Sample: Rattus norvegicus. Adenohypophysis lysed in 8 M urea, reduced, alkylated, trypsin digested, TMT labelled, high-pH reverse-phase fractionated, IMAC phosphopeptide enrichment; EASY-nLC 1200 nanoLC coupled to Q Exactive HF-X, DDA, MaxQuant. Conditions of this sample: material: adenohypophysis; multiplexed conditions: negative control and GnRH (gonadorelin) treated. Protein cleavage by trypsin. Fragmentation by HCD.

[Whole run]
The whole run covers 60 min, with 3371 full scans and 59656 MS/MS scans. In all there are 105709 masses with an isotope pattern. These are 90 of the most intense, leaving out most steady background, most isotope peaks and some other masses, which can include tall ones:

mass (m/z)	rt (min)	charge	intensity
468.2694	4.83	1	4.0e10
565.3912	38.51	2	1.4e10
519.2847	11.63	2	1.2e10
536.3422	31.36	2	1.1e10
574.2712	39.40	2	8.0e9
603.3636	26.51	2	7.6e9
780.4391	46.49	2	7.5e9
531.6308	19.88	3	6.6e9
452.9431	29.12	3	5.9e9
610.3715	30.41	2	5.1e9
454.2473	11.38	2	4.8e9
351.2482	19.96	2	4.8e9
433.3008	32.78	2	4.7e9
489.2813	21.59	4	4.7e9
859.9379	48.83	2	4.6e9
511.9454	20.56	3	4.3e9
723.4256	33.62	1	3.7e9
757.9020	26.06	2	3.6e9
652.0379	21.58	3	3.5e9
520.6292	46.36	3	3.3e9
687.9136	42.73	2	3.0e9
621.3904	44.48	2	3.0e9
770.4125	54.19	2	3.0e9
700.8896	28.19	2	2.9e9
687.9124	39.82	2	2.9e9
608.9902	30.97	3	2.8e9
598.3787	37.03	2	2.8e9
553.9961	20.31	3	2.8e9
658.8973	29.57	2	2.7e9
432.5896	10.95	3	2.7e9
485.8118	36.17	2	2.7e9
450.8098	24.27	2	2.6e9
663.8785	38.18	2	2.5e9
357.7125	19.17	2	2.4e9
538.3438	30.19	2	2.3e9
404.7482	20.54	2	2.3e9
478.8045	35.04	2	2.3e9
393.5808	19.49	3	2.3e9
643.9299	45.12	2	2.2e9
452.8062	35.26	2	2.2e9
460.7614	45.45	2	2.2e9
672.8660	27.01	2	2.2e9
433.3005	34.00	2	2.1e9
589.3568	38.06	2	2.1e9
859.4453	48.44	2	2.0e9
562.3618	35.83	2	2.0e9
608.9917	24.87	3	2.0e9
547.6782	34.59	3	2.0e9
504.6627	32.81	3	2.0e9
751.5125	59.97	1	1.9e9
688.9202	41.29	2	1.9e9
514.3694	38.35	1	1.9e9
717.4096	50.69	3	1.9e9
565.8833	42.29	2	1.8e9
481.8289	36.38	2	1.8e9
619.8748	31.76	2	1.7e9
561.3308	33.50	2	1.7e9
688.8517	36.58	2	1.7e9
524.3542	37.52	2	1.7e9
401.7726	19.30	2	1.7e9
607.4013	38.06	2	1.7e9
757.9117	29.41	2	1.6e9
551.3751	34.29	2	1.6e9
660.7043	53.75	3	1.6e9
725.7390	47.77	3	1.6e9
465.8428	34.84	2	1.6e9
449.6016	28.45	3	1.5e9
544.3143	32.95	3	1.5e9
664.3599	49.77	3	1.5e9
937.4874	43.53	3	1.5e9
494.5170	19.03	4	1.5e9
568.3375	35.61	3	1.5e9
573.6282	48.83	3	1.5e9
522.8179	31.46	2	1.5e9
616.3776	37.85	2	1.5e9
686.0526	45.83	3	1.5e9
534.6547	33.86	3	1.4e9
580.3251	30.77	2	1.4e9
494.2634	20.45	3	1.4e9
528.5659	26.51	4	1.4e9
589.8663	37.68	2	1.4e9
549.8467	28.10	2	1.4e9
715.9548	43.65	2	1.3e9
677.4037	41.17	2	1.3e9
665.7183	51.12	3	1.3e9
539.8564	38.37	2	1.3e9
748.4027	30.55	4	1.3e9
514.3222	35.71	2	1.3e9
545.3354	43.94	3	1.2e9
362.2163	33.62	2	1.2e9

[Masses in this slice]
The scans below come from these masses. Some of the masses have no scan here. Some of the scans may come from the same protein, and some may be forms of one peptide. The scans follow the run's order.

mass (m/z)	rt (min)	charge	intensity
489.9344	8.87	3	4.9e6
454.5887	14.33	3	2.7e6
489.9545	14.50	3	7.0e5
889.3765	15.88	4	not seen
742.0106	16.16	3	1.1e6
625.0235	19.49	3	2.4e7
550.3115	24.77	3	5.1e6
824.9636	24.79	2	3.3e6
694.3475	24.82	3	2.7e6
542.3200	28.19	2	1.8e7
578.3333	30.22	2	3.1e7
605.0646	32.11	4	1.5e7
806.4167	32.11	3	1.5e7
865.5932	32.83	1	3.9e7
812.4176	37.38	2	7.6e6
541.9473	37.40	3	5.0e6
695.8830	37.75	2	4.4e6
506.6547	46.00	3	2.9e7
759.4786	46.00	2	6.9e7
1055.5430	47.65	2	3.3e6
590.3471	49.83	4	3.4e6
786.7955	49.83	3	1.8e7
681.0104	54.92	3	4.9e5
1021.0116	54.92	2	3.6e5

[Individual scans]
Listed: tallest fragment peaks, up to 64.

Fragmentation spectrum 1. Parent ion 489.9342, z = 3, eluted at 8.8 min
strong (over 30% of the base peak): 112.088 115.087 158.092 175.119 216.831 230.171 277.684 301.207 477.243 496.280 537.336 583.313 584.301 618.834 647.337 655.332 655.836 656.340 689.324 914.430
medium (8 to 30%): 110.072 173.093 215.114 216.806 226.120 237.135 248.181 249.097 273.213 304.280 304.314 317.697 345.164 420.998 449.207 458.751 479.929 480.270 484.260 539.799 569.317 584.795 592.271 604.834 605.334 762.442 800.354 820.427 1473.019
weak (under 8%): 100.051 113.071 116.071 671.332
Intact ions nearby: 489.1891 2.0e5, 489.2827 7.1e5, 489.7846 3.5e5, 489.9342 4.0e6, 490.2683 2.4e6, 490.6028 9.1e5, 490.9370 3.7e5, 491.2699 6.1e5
Proposed peptide: [TMT6plex]-APRPQPDSSAGR
Confidence: 99%
Source protein: Wolframin ER transmembrane glycoprotein (Wfs1, E9PT53)
Peak labels: y(1) at 175.119, y(5) at 477.243, y(6) at 592.271, y(7) at 689.324, y(7)++ at 345.164, y(9) at 914.430, y(11)++ at 584.301, b(1) at 301.207, b(3)++ at 277.684, b(7)++ at 496.280, b(8)++ at 539.799, b(9)++ at 583.313, b(10)++ at 618.834, b(11)++ at 647.337, y(1)-NH3 at 158.092, y(2)-NH3 at 215.114, y(8)-NH3 at 800.354, y(9)-NH3++ at 449.207, b(3)-NH3 at 537.336, b(4)-NH3++ at 317.697, b(5)-NH3 at 762.442, a(1) at 273.213, precursor-NH3+++ at 484.260, int(PQ) at 226.120, imm. R-NH3 at 112.088, intact tag at 230.171

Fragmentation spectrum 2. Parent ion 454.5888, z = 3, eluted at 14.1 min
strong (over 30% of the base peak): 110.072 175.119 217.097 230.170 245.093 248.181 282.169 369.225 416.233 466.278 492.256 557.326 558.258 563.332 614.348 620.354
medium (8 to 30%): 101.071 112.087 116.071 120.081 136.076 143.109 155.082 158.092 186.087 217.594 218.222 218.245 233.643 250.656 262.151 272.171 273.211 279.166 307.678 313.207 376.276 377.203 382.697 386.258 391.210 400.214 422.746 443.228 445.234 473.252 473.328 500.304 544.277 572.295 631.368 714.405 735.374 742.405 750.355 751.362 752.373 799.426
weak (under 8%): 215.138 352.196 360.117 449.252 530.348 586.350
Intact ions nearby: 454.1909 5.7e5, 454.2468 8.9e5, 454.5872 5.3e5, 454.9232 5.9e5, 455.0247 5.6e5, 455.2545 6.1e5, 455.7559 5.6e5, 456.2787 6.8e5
Proposed peptide: [TMT6plex]-GVGGGGQGPPPPR
Confidence: 99%
Source protein: Protein PRRC2A (Prrc2a, Q6MG48)
Peak labels: y(1) at 175.119, y(2) at 272.171, y(3) at 369.225, y(4) at 466.278, y(4)++ at 233.643, y(5) at 563.332, y(5)++ at 282.169, y(6) at 620.354, b(2) at 386.258, b(4) at 500.304, b(5) at 557.326, b(6) at 614.348, b(7) at 742.405, b(8) at 799.426, y(1)-NH3 at 158.092, y(3)-NH3 at 352.196, y(4)-NH3 at 449.252, a(6) at 586.350, imm. Q at 101.071, imm. R-NH3 at 112.087, intact tag at 230.170

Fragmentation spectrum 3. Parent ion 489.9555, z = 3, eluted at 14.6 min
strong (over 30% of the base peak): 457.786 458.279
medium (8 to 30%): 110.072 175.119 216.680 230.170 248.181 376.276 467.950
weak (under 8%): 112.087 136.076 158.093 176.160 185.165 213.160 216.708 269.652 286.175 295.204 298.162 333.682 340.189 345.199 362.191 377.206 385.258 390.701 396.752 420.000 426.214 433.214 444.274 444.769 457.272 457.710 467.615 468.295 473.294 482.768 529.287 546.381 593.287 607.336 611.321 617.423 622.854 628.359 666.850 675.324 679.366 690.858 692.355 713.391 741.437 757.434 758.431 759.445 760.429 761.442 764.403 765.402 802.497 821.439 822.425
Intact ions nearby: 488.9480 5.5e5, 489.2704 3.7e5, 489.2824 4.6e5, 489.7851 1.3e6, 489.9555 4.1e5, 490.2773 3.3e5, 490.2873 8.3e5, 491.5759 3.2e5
Proposed peptide: [TMT6plex]-NGHGAGGAAGLK[TMT6plex]
Confidence: 99%
Source protein: Ethanolamine-phosphate cytidylyltransferase (Pcyt2, O88637)
Peak labels: y(1) at 376.276, y(3) at 546.381, y(4) at 617.423, y(7) at 802.497, b(3)++ at 269.652, b(4)++ at 298.162, b(5)++ at 333.682, b(6)++ at 362.191, b(7)++ at 390.701, b(8)++ at 426.214, y(9)-NH3++ at 457.272, imm. H at 110.072, intact tag at 230.170

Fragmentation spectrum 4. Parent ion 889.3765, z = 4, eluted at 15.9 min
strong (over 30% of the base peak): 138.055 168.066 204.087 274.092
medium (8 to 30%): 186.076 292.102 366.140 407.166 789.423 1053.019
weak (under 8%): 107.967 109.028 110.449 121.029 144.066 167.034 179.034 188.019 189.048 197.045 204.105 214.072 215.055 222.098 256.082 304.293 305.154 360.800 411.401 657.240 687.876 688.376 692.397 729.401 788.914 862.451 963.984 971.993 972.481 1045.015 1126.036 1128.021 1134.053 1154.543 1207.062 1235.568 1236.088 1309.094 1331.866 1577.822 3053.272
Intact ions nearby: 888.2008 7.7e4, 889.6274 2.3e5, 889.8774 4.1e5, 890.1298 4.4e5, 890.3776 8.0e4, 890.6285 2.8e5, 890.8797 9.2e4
Proposed peptide: unknown

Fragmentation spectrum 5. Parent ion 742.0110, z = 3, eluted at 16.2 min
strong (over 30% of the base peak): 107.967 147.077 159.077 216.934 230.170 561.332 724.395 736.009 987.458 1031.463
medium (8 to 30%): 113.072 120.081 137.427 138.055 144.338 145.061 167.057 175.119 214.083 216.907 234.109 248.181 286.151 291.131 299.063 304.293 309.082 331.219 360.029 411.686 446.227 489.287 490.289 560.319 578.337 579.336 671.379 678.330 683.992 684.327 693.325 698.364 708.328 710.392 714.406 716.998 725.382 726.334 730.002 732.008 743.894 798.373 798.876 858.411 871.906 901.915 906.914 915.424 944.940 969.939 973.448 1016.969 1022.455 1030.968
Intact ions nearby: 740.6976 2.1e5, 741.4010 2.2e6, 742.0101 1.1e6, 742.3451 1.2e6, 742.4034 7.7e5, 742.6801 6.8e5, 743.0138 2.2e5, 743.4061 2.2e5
Proposed peptide: unidentified

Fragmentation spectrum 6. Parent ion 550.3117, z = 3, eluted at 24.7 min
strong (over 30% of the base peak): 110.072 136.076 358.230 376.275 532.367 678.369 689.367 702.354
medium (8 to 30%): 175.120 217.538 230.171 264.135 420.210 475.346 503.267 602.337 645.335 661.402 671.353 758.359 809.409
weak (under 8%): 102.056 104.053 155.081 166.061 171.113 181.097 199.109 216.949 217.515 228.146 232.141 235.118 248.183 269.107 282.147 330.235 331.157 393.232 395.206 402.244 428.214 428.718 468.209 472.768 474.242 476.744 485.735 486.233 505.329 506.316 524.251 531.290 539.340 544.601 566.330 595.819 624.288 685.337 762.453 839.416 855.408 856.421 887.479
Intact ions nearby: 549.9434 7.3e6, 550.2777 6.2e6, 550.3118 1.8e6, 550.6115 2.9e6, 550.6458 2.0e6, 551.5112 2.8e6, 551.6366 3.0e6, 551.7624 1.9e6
Proposed peptide: [TMT6plex]-SADVSPTTEGVK[TMT6plex]
Confidence: 99%
Source protein: Tripartite motif-containing protein 2 (Trim2, D3ZQG6)
Peak labels: y(1) at 376.275, y(2) at 475.346, y(3) at 532.367, y(4) at 661.402, y(5) at 762.453, b(3) at 503.267, b(4) at 602.337, b(5) at 689.367, b(7) at 887.479, b(5)-H2O at 671.353, imm. E at 102.056, intact tag at 230.171

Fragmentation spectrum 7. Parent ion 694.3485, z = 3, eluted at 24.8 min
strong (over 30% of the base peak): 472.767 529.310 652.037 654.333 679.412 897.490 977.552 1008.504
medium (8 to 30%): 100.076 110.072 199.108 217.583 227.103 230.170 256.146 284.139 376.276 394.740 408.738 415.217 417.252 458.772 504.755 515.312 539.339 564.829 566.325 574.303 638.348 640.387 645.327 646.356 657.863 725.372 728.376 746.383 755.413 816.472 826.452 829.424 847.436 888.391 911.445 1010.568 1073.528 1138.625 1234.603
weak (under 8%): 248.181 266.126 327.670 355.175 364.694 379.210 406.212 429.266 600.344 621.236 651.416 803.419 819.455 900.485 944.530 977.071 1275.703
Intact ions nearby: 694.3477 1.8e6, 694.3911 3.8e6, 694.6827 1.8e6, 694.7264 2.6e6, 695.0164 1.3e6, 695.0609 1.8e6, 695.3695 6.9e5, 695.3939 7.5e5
Proposed peptide: [TMT6plex]-SAGEATTPEPWAPHASSR
Confidence: 90%
Source protein: Wolframin ER transmembrane glycoprotein (Wfs1, E9PT53)
Peak labels: y(6) at 654.333, y(6)++ at 327.670, y(7) at 725.372, y(8) at 911.445, y(9) at 1008.504, y(9)++ at 504.755, y(11) at 1234.603, b(4) at 574.303, b(6) at 746.383, b(7) at 847.436, b(9) at 1073.528, b(6)-H2O at 728.376, b(7)-H2O at 829.424, int(PWA) at 355.175, imm. H at 110.072, intact tag at 230.170

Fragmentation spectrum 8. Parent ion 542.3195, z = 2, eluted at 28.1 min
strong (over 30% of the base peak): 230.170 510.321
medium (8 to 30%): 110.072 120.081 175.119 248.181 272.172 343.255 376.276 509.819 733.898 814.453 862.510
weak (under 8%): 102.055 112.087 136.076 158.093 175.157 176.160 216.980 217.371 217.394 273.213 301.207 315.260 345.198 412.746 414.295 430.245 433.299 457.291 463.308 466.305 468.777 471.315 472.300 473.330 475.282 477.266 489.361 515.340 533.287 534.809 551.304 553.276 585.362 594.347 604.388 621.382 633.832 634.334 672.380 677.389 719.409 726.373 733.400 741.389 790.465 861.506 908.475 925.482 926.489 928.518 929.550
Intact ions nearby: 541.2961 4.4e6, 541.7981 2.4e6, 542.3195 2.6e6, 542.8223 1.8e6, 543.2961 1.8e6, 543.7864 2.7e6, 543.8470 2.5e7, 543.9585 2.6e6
Proposed peptide: not identified

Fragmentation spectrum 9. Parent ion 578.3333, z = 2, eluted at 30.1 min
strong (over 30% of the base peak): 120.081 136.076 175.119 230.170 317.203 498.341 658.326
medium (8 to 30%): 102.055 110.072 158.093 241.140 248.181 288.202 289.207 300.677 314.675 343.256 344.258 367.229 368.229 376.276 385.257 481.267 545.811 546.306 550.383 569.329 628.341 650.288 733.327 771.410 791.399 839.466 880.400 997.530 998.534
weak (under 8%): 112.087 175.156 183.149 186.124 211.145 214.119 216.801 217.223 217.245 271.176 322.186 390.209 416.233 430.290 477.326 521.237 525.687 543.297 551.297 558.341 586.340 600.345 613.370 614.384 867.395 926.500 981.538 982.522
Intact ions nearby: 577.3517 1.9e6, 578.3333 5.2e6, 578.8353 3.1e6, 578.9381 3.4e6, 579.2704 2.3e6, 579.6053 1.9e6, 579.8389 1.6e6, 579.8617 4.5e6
Proposed peptide: [TMT6plex]-SPEDLPLR
Confidence: 99%
Source protein: Wolframin ER transmembrane glycoprotein (Wfs1, E9PT53)
Peak labels: y(1) at 175.119, y(2) at 288.202, y(3) at 385.257, y(4) at 498.341, y(5) at 613.370, y(7) at 839.466, b(1) at 317.203, b(3) at 543.297, b(4) at 658.326, b(5) at 771.410, b(7) at 981.538, y(1)-NH3 at 158.093, y(2)-NH3 at 271.176, y(3)-NH3 at 368.229, a(1) at 289.207, precursor-H2O++ at 569.329, int(LP-CO) at 183.149, int(LP) at 211.145, imm. E at 102.055, imm. R-NH3 at 112.087, intact tag at 230.170

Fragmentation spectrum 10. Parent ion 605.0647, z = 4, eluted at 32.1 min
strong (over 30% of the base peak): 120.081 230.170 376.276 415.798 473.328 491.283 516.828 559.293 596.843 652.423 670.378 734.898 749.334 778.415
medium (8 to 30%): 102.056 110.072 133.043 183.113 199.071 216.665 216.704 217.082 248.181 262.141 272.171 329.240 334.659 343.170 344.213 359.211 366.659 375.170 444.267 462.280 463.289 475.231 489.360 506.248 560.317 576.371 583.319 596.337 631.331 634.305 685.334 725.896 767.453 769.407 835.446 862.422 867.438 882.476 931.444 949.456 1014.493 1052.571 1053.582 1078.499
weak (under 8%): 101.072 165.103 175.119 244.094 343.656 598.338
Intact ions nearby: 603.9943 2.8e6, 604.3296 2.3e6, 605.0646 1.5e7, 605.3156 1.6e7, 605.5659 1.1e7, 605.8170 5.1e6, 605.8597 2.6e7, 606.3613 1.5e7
Proposed peptide: [TMT6plex]-EM[Oxidation]QDLSEFC[Carbamidomethyl]SDK[TMT6plex]PK[TMT6plex]
Confidence: 99%
Source protein: PAT complex subunit CCDC47 (Ccdc47, Q5U2X6)
Peak labels: y(1) at 376.276, y(2) at 473.328, y(3)++ at 415.798, y(5)++ at 516.828, y(6)++ at 596.843, y(7)++ at 670.378, y(8)++ at 734.898, y(9)++ at 778.415, b(1) at 359.211, b(2) at 506.248, b(3) at 634.305, b(4) at 749.334, b(5) at 862.422, b(6) at 949.456, b(7) at 1078.499, y(8)-H2O++ at 725.896, y(9)-H2O++ at 769.407, b(4)-CH4SO at 685.334, b(6)-H2O at 931.444, b(7)-CH4SO at 1014.493, int(SE-H2O) at 199.071, int(SE) at 217.082, int(QD) at 244.094, imm. Q at 101.072, imm. E at 102.056, imm. F at 120.081, imm. C(cam) at 133.043, intact tag at 230.170

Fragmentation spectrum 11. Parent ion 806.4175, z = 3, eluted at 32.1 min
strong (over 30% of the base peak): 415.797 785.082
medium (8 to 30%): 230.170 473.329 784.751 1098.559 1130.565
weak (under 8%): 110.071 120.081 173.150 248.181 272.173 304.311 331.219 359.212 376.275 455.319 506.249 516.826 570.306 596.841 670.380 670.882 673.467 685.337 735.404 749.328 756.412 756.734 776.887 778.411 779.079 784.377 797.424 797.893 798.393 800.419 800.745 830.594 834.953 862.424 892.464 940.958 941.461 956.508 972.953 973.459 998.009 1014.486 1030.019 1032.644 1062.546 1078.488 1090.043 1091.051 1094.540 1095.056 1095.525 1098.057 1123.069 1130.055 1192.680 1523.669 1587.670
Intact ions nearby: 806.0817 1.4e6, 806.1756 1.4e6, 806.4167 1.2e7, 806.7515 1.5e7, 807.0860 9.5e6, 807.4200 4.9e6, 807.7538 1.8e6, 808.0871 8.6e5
The same neutral mass as scan 10, in a different charge state and at about the same time. The peaks in common include scan 10's b(7), y(1), y(2), y(3)++, y(5)++, y(6)++, y(7)++ and y(9)++.
Proposed peptide: [TMT6plex]-EM[Oxidation]QDLSEFC[Carbamidomethyl]SDK[TMT6plex]PK[TMT6plex]
Confidence: 99%
Source protein: PAT complex subunit CCDC47 (Ccdc47, Q5U2X6)
Peak labels: y(1) at 376.275, y(2) at 473.329, y(3) at 830.594, y(3)++ at 415.797, y(5) at 1032.644, y(5)++ at 516.826, y(6) at 1192.680, y(6)++ at 596.841, y(7)++ at 670.380, y(9)++ at 778.411, y(10)++ at 834.953, y(11)++ at 892.464, y(12)++ at 956.508, y(13)++ at 1030.019, b(1) at 359.212, b(2) at 506.249, b(4) at 749.328, b(5) at 862.424, b(7) at 1078.488, b(11) at 1587.670, b(12)++ at 972.953, y(2)-H2O at 455.319, b(3)-CH4SO at 570.306, b(4)-CH4SO at 685.337, a(1) at 331.219, precursor-CH4SO+++ at 785.082, precursor-H2O+++ at 800.419, precursor-NH3+++ at 800.745, imm. F at 120.081, intact tag at 230.170, y(7)++ iso1 at 670.882, b(12)++ iso1 at 973.459

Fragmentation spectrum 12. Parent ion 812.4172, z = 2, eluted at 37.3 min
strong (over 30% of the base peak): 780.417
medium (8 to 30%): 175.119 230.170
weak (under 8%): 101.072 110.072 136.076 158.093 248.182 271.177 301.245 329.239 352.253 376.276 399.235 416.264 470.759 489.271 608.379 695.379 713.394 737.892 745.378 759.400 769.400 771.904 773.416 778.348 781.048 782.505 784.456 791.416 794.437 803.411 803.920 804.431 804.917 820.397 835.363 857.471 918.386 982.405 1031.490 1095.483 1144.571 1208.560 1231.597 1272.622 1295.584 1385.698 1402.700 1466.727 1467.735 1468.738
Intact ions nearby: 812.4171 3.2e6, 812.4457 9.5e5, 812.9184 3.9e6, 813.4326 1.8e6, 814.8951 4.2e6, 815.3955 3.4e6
Proposed peptide: [TMT6plex]-VC[Carbamidomethyl]C[Carbamidomethyl]EGM[Oxidation]LIQLR
Confidence: 99%
Source protein: PAT complex subunit CCDC47 (Ccdc47, Q5U2X6)
Peak labels: y(1) at 175.119, y(3) at 416.264, y(10) at 1295.584, b(1) at 329.239, b(2) at 489.271, b(4) at 778.348, b(5) at 835.363, b(6) at 982.405, b(7) at 1095.483, b(8) at 1208.560, y(1)-NH3 at 158.093, y(2)-NH3 at 271.177, y(3)-NH3 at 399.235, y(10)-CH4SO at 1231.597, b(7)-CH4SO at 1031.490, b(8)-CH4SO at 1144.571, b(9)-CH4SO at 1272.622, a(1) at 301.245, precursor-CH4SO++ at 780.417, precursor-H2O++ at 803.411, imm. Q at 101.072, intact tag at 230.170

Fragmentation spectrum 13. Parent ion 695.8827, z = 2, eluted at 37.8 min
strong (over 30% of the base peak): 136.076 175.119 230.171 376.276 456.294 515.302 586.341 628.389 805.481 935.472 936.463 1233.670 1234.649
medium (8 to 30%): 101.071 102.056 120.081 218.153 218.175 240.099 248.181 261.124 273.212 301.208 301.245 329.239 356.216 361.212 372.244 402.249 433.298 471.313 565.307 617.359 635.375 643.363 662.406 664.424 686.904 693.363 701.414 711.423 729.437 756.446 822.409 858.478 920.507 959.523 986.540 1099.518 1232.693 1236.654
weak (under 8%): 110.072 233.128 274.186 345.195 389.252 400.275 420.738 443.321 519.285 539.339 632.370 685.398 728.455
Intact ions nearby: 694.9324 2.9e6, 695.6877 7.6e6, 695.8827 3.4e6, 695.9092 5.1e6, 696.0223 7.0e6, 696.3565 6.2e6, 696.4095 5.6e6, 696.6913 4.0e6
Proposed peptide: [TMT6plex]-MASLTSDPLAR
Confidence: 99%
Source protein: Arginine-glutamic acid dipeptide repeats protein (Rere, Q62901)
Peak labels: y(1) at 175.119, y(4) at 456.294, y(9) at 959.523, b(1) at 361.212, b(3) at 519.285, b(4) at 632.370, b(7) at 935.472, intact tag at 230.171
Probably mixed in: [TMT6plex]-VADLTEQYNEQYGAVR/3 at m/z 695.69, with y(2) at 274.186, b(2) at 400.275, y(4) at 402.249, b(3) at 515.302, b(4) at 628.389, b(5) at 729.437, y(7) at 822.409, b(6) at 858.478, y(8) at 936.463, b(7) at 986.540, y(9) at 1099.518

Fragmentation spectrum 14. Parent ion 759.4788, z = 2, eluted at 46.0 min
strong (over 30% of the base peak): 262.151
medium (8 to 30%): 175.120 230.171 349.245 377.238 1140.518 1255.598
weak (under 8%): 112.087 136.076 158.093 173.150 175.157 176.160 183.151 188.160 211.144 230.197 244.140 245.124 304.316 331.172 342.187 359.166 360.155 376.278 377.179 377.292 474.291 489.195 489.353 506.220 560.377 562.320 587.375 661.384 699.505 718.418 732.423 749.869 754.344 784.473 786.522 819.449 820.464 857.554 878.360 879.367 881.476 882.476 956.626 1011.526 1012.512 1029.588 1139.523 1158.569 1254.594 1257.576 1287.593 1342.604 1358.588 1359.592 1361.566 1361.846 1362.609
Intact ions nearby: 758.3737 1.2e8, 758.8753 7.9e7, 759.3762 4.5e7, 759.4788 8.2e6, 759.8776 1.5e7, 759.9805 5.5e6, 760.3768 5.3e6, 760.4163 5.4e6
Proposed peptide: [TMT6plex]-GAGFVASPLLK[TMT6plex]
Confidence: 90%
Source protein: Arylsulfatase B (Arsb, P50430)
Peak labels: y(1) at 376.278, y(2) at 489.353, y(4) at 699.505, y(5) at 786.522, y(6) at 857.554, y(7) at 956.626, b(4) at 562.320, b(5) at 661.384, b(6) at 732.423, b(7) at 819.449, b(9) at 1029.588, intact tag at 230.171

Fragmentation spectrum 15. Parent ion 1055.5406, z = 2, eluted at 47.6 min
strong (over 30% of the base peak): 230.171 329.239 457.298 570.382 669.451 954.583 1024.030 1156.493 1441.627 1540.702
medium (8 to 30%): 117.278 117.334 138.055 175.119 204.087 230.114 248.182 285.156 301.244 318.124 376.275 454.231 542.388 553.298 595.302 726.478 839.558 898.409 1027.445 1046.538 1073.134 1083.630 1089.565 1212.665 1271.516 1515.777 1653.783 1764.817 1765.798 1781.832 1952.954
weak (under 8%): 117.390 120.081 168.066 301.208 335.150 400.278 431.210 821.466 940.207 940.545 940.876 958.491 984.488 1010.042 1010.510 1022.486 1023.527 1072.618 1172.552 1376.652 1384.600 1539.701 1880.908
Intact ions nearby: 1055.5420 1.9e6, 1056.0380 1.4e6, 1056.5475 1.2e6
Proposed peptide: [TMT6plex]-VQLVGLDEESSEFIC[Carbamidomethyl]R
Confidence: 99%
Source protein: DDB1- and CUL4-associated factor 7 (Dcaf7, A6HJZ8)
Peak labels: y(1) at 175.119, y(2) at 335.150, y(4) at 595.302, y(7) at 898.409, y(8) at 1027.445, y(9) at 1156.493, y(10) at 1271.516, y(11) at 1384.600, y(12) at 1441.627, y(13) at 1540.702, y(14) at 1653.783, y(15) at 1781.832, b(1) at 329.239, b(2) at 457.298, b(3) at 570.382, b(4) at 669.451, b(5) at 726.478, b(6) at 839.558, b(7) at 954.583, b(8) at 1083.630, b(9) at 1212.665, b(12) at 1515.777, y(2)-NH3 at 318.124, y(3)-NH3 at 431.210, y(15)-NH3 at 1764.817, a(1) at 301.244, a(3) at 542.388, precursor-H2O++ at 1046.538, imm. F at 120.081, intact tag at 230.171

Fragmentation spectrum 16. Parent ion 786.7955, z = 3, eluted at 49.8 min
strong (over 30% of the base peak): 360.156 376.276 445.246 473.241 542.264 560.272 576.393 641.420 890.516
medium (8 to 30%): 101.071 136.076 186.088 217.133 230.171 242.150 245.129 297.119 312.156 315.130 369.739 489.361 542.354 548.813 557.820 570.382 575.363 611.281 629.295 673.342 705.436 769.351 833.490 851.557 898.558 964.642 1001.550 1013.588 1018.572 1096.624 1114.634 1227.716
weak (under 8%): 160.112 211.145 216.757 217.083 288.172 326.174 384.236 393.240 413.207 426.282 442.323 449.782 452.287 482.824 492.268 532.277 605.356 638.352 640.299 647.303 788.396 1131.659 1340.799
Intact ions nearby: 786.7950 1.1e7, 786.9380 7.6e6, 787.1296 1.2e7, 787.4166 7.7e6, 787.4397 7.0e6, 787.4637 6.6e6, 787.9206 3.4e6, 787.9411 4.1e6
Proposed peptide: [TMT6plex]-VLQSQLDTLLQGQESIK[TMT6plex]
Confidence: 99%
Source protein: Tripartite motif-containing protein 2 (Trim2, D3ZQG6)
Peak labels: y(1) at 376.276, y(2) at 489.361, y(3) at 576.393, y(4) at 705.436, y(5) at 833.490, y(6) at 890.516, y(7) at 1018.572, y(8) at 1131.659, b(2) at 442.323, b(3) at 570.382, b(6) at 898.558, b(7) at 1013.588, b(8) at 1114.634, b(9) at 1227.716, b(10) at 1340.799, y(7)-NH3 at 1001.550, y(8)-NH3++ at 557.820, b(8)-H2O at 1096.624, int(GQE-H2O) at 297.119, int(GQE) at 315.130, imm. Q at 101.071, intact tag at 230.171

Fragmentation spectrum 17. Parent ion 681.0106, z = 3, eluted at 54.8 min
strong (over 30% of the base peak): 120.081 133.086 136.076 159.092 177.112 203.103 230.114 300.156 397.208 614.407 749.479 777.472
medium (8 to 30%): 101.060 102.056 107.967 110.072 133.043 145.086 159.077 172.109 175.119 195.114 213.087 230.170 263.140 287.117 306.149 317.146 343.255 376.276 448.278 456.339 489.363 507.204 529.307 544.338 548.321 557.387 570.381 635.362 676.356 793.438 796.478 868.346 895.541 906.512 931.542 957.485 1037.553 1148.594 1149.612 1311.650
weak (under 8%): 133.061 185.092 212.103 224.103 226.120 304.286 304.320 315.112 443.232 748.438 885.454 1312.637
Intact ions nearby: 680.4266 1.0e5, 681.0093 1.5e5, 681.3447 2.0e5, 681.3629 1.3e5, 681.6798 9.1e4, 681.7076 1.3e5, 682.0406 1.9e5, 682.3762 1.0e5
Proposed peptide: [TMT6plex]-LLTGYPGC[Carbamidomethyl]GYWFPPPS
Confidence: 99%
Source protein: Arylsulfatase B (Arsb, P50430)
Peak labels: y(2) at 203.103, y(3) at 300.156, y(4) at 397.208, b(1) at 343.255, b(2) at 456.339, b(3) at 557.387, b(4) at 614.407, b(5) at 777.472, b(7) at 931.542, b(9) at 1148.594, b(10) at 1311.650, y(2)-H2O at 185.092, a(5) at 749.479, int(TG) at 159.077, int(PP) at 195.114, int(PGC[Carbamidomethyl]) at 315.112, imm. F at 120.081, imm. C(cam) at 133.043, imm. Y at 136.076, imm. W at 159.092, intact tag at 230.170

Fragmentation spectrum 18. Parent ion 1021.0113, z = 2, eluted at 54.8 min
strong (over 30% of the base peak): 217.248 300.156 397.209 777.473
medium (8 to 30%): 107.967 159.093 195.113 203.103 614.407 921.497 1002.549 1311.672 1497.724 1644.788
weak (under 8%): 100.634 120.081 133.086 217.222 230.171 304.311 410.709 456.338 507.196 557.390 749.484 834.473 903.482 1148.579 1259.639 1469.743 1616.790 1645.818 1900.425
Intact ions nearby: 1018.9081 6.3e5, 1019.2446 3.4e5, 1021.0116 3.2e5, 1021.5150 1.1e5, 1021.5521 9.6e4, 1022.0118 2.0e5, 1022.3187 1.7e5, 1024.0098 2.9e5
The same neutral mass as scan 17, in a different charge state and at about the same time. Shared peaks include that scan's b(2), b(3), b(4), b(5), b(10), y(2), y(3) and y(4).
Proposed peptide: [TMT6plex]-LLTGYPGC[Carbamidomethyl]GYWFPPPS
Confidence: 99%
Source protein: Arylsulfatase B (Arsb, P50430)
Peak labels: y(2) at 203.103, y(3) at 300.156, y(4) at 397.209, b(2) at 456.338, b(3) at 557.390, b(4) at 614.407, b(5) at 777.473, b(10) at 1311.672, b(11) at 1497.724, b(12) at 1644.788, a(11) at 1469.743, int(PP) at 195.113, imm. F at 120.081, imm. W at 159.093, intact tag at 230.171

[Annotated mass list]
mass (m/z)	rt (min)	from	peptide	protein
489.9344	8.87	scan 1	[TMT6plex]-APRPQPDSSAGR	Wfs1
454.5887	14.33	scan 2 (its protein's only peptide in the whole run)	[TMT6plex]-GVGGGGQGPPPPR	Prrc2a (rests on one peptide)
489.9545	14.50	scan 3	[TMT6plex]-NGHGAGGAAGLK[TMT6plex]	Pcyt2
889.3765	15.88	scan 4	no label	-
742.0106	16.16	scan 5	no label	-
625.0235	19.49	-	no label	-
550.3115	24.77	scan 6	[TMT6plex]-SADVSPTTEGVK[TMT6plex]	Trim2
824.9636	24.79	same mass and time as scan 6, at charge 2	[TMT6plex]-SADVSPTTEGVK[TMT6plex]	Trim2
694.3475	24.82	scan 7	[TMT6plex]-SAGEATTPEPWAPHASSR	Wfs1
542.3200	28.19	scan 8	no label	-
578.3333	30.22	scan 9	[TMT6plex]-SPEDLPLR	Wfs1
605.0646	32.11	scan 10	[TMT6plex]-EM[Oxidation]QDLSEFC[Carbamidomethyl]SDK[TMT6plex]PK[TMT6plex]	Ccdc47
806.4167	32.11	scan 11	[TMT6plex]-EM[Oxidation]QDLSEFC[Carbamidomethyl]SDK[TMT6plex]PK[TMT6plex]	Ccdc47
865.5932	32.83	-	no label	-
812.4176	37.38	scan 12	[TMT6plex]-VC[Carbamidomethyl]C[Carbamidomethyl]EGM[Oxidation]LIQLR	Ccdc47
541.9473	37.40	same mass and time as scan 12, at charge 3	[TMT6plex]-VC[Carbamidomethyl]C[Carbamidomethyl]EGM[Oxidation]LIQLR	Ccdc47
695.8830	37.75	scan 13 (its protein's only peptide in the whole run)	[TMT6plex]-MASLTSDPLAR	Rere (rests on one peptide)
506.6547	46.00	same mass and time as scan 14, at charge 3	[TMT6plex]-GAGFVASPLLK[TMT6plex]	Arsb
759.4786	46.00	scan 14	[TMT6plex]-GAGFVASPLLK[TMT6plex]	Arsb
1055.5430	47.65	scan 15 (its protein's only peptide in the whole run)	[TMT6plex]-VQLVGLDEESSEFIC[Carbamidomethyl]R	Dcaf7 (rests on one peptide)
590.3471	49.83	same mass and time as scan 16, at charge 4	[TMT6plex]-VLQSQLDTLLQGQESIK[TMT6plex]	Trim2
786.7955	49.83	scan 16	[TMT6plex]-VLQSQLDTLLQGQESIK[TMT6plex]	Trim2
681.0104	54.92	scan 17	[TMT6plex]-LLTGYPGC[Carbamidomethyl]GYWFPPPS	Arsb
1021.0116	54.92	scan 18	[TMT6plex]-LLTGYPGC[Carbamidomethyl]GYWFPPPS	Arsb

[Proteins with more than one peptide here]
- Scans 1, 7 and 9: 3 peptides of Wolframin ER transmembrane glycoprotein (Wfs1, E9PT53). These scans cover residues 96-125 and 333-340 of its 943 residues.
- Scans 6 and 16: 2 peptides of Tripartite motif-containing protein 2 (Trim2, D3ZQG6). These scans cover residues 236-252 and 424-435 of its 744 residues.
- Scans 10, 11 and 12: 2 peptides of PAT complex subunit CCDC47 (Ccdc47, Q5U2X6). These scans cover residues 213-223 and 275-288 of its 483 residues.
- Scans 14, 17 and 18: 2 peptides of Arylsulfatase B (Arsb, P50430). These scans cover residues 323-333 and 435-450 of its 528 residues.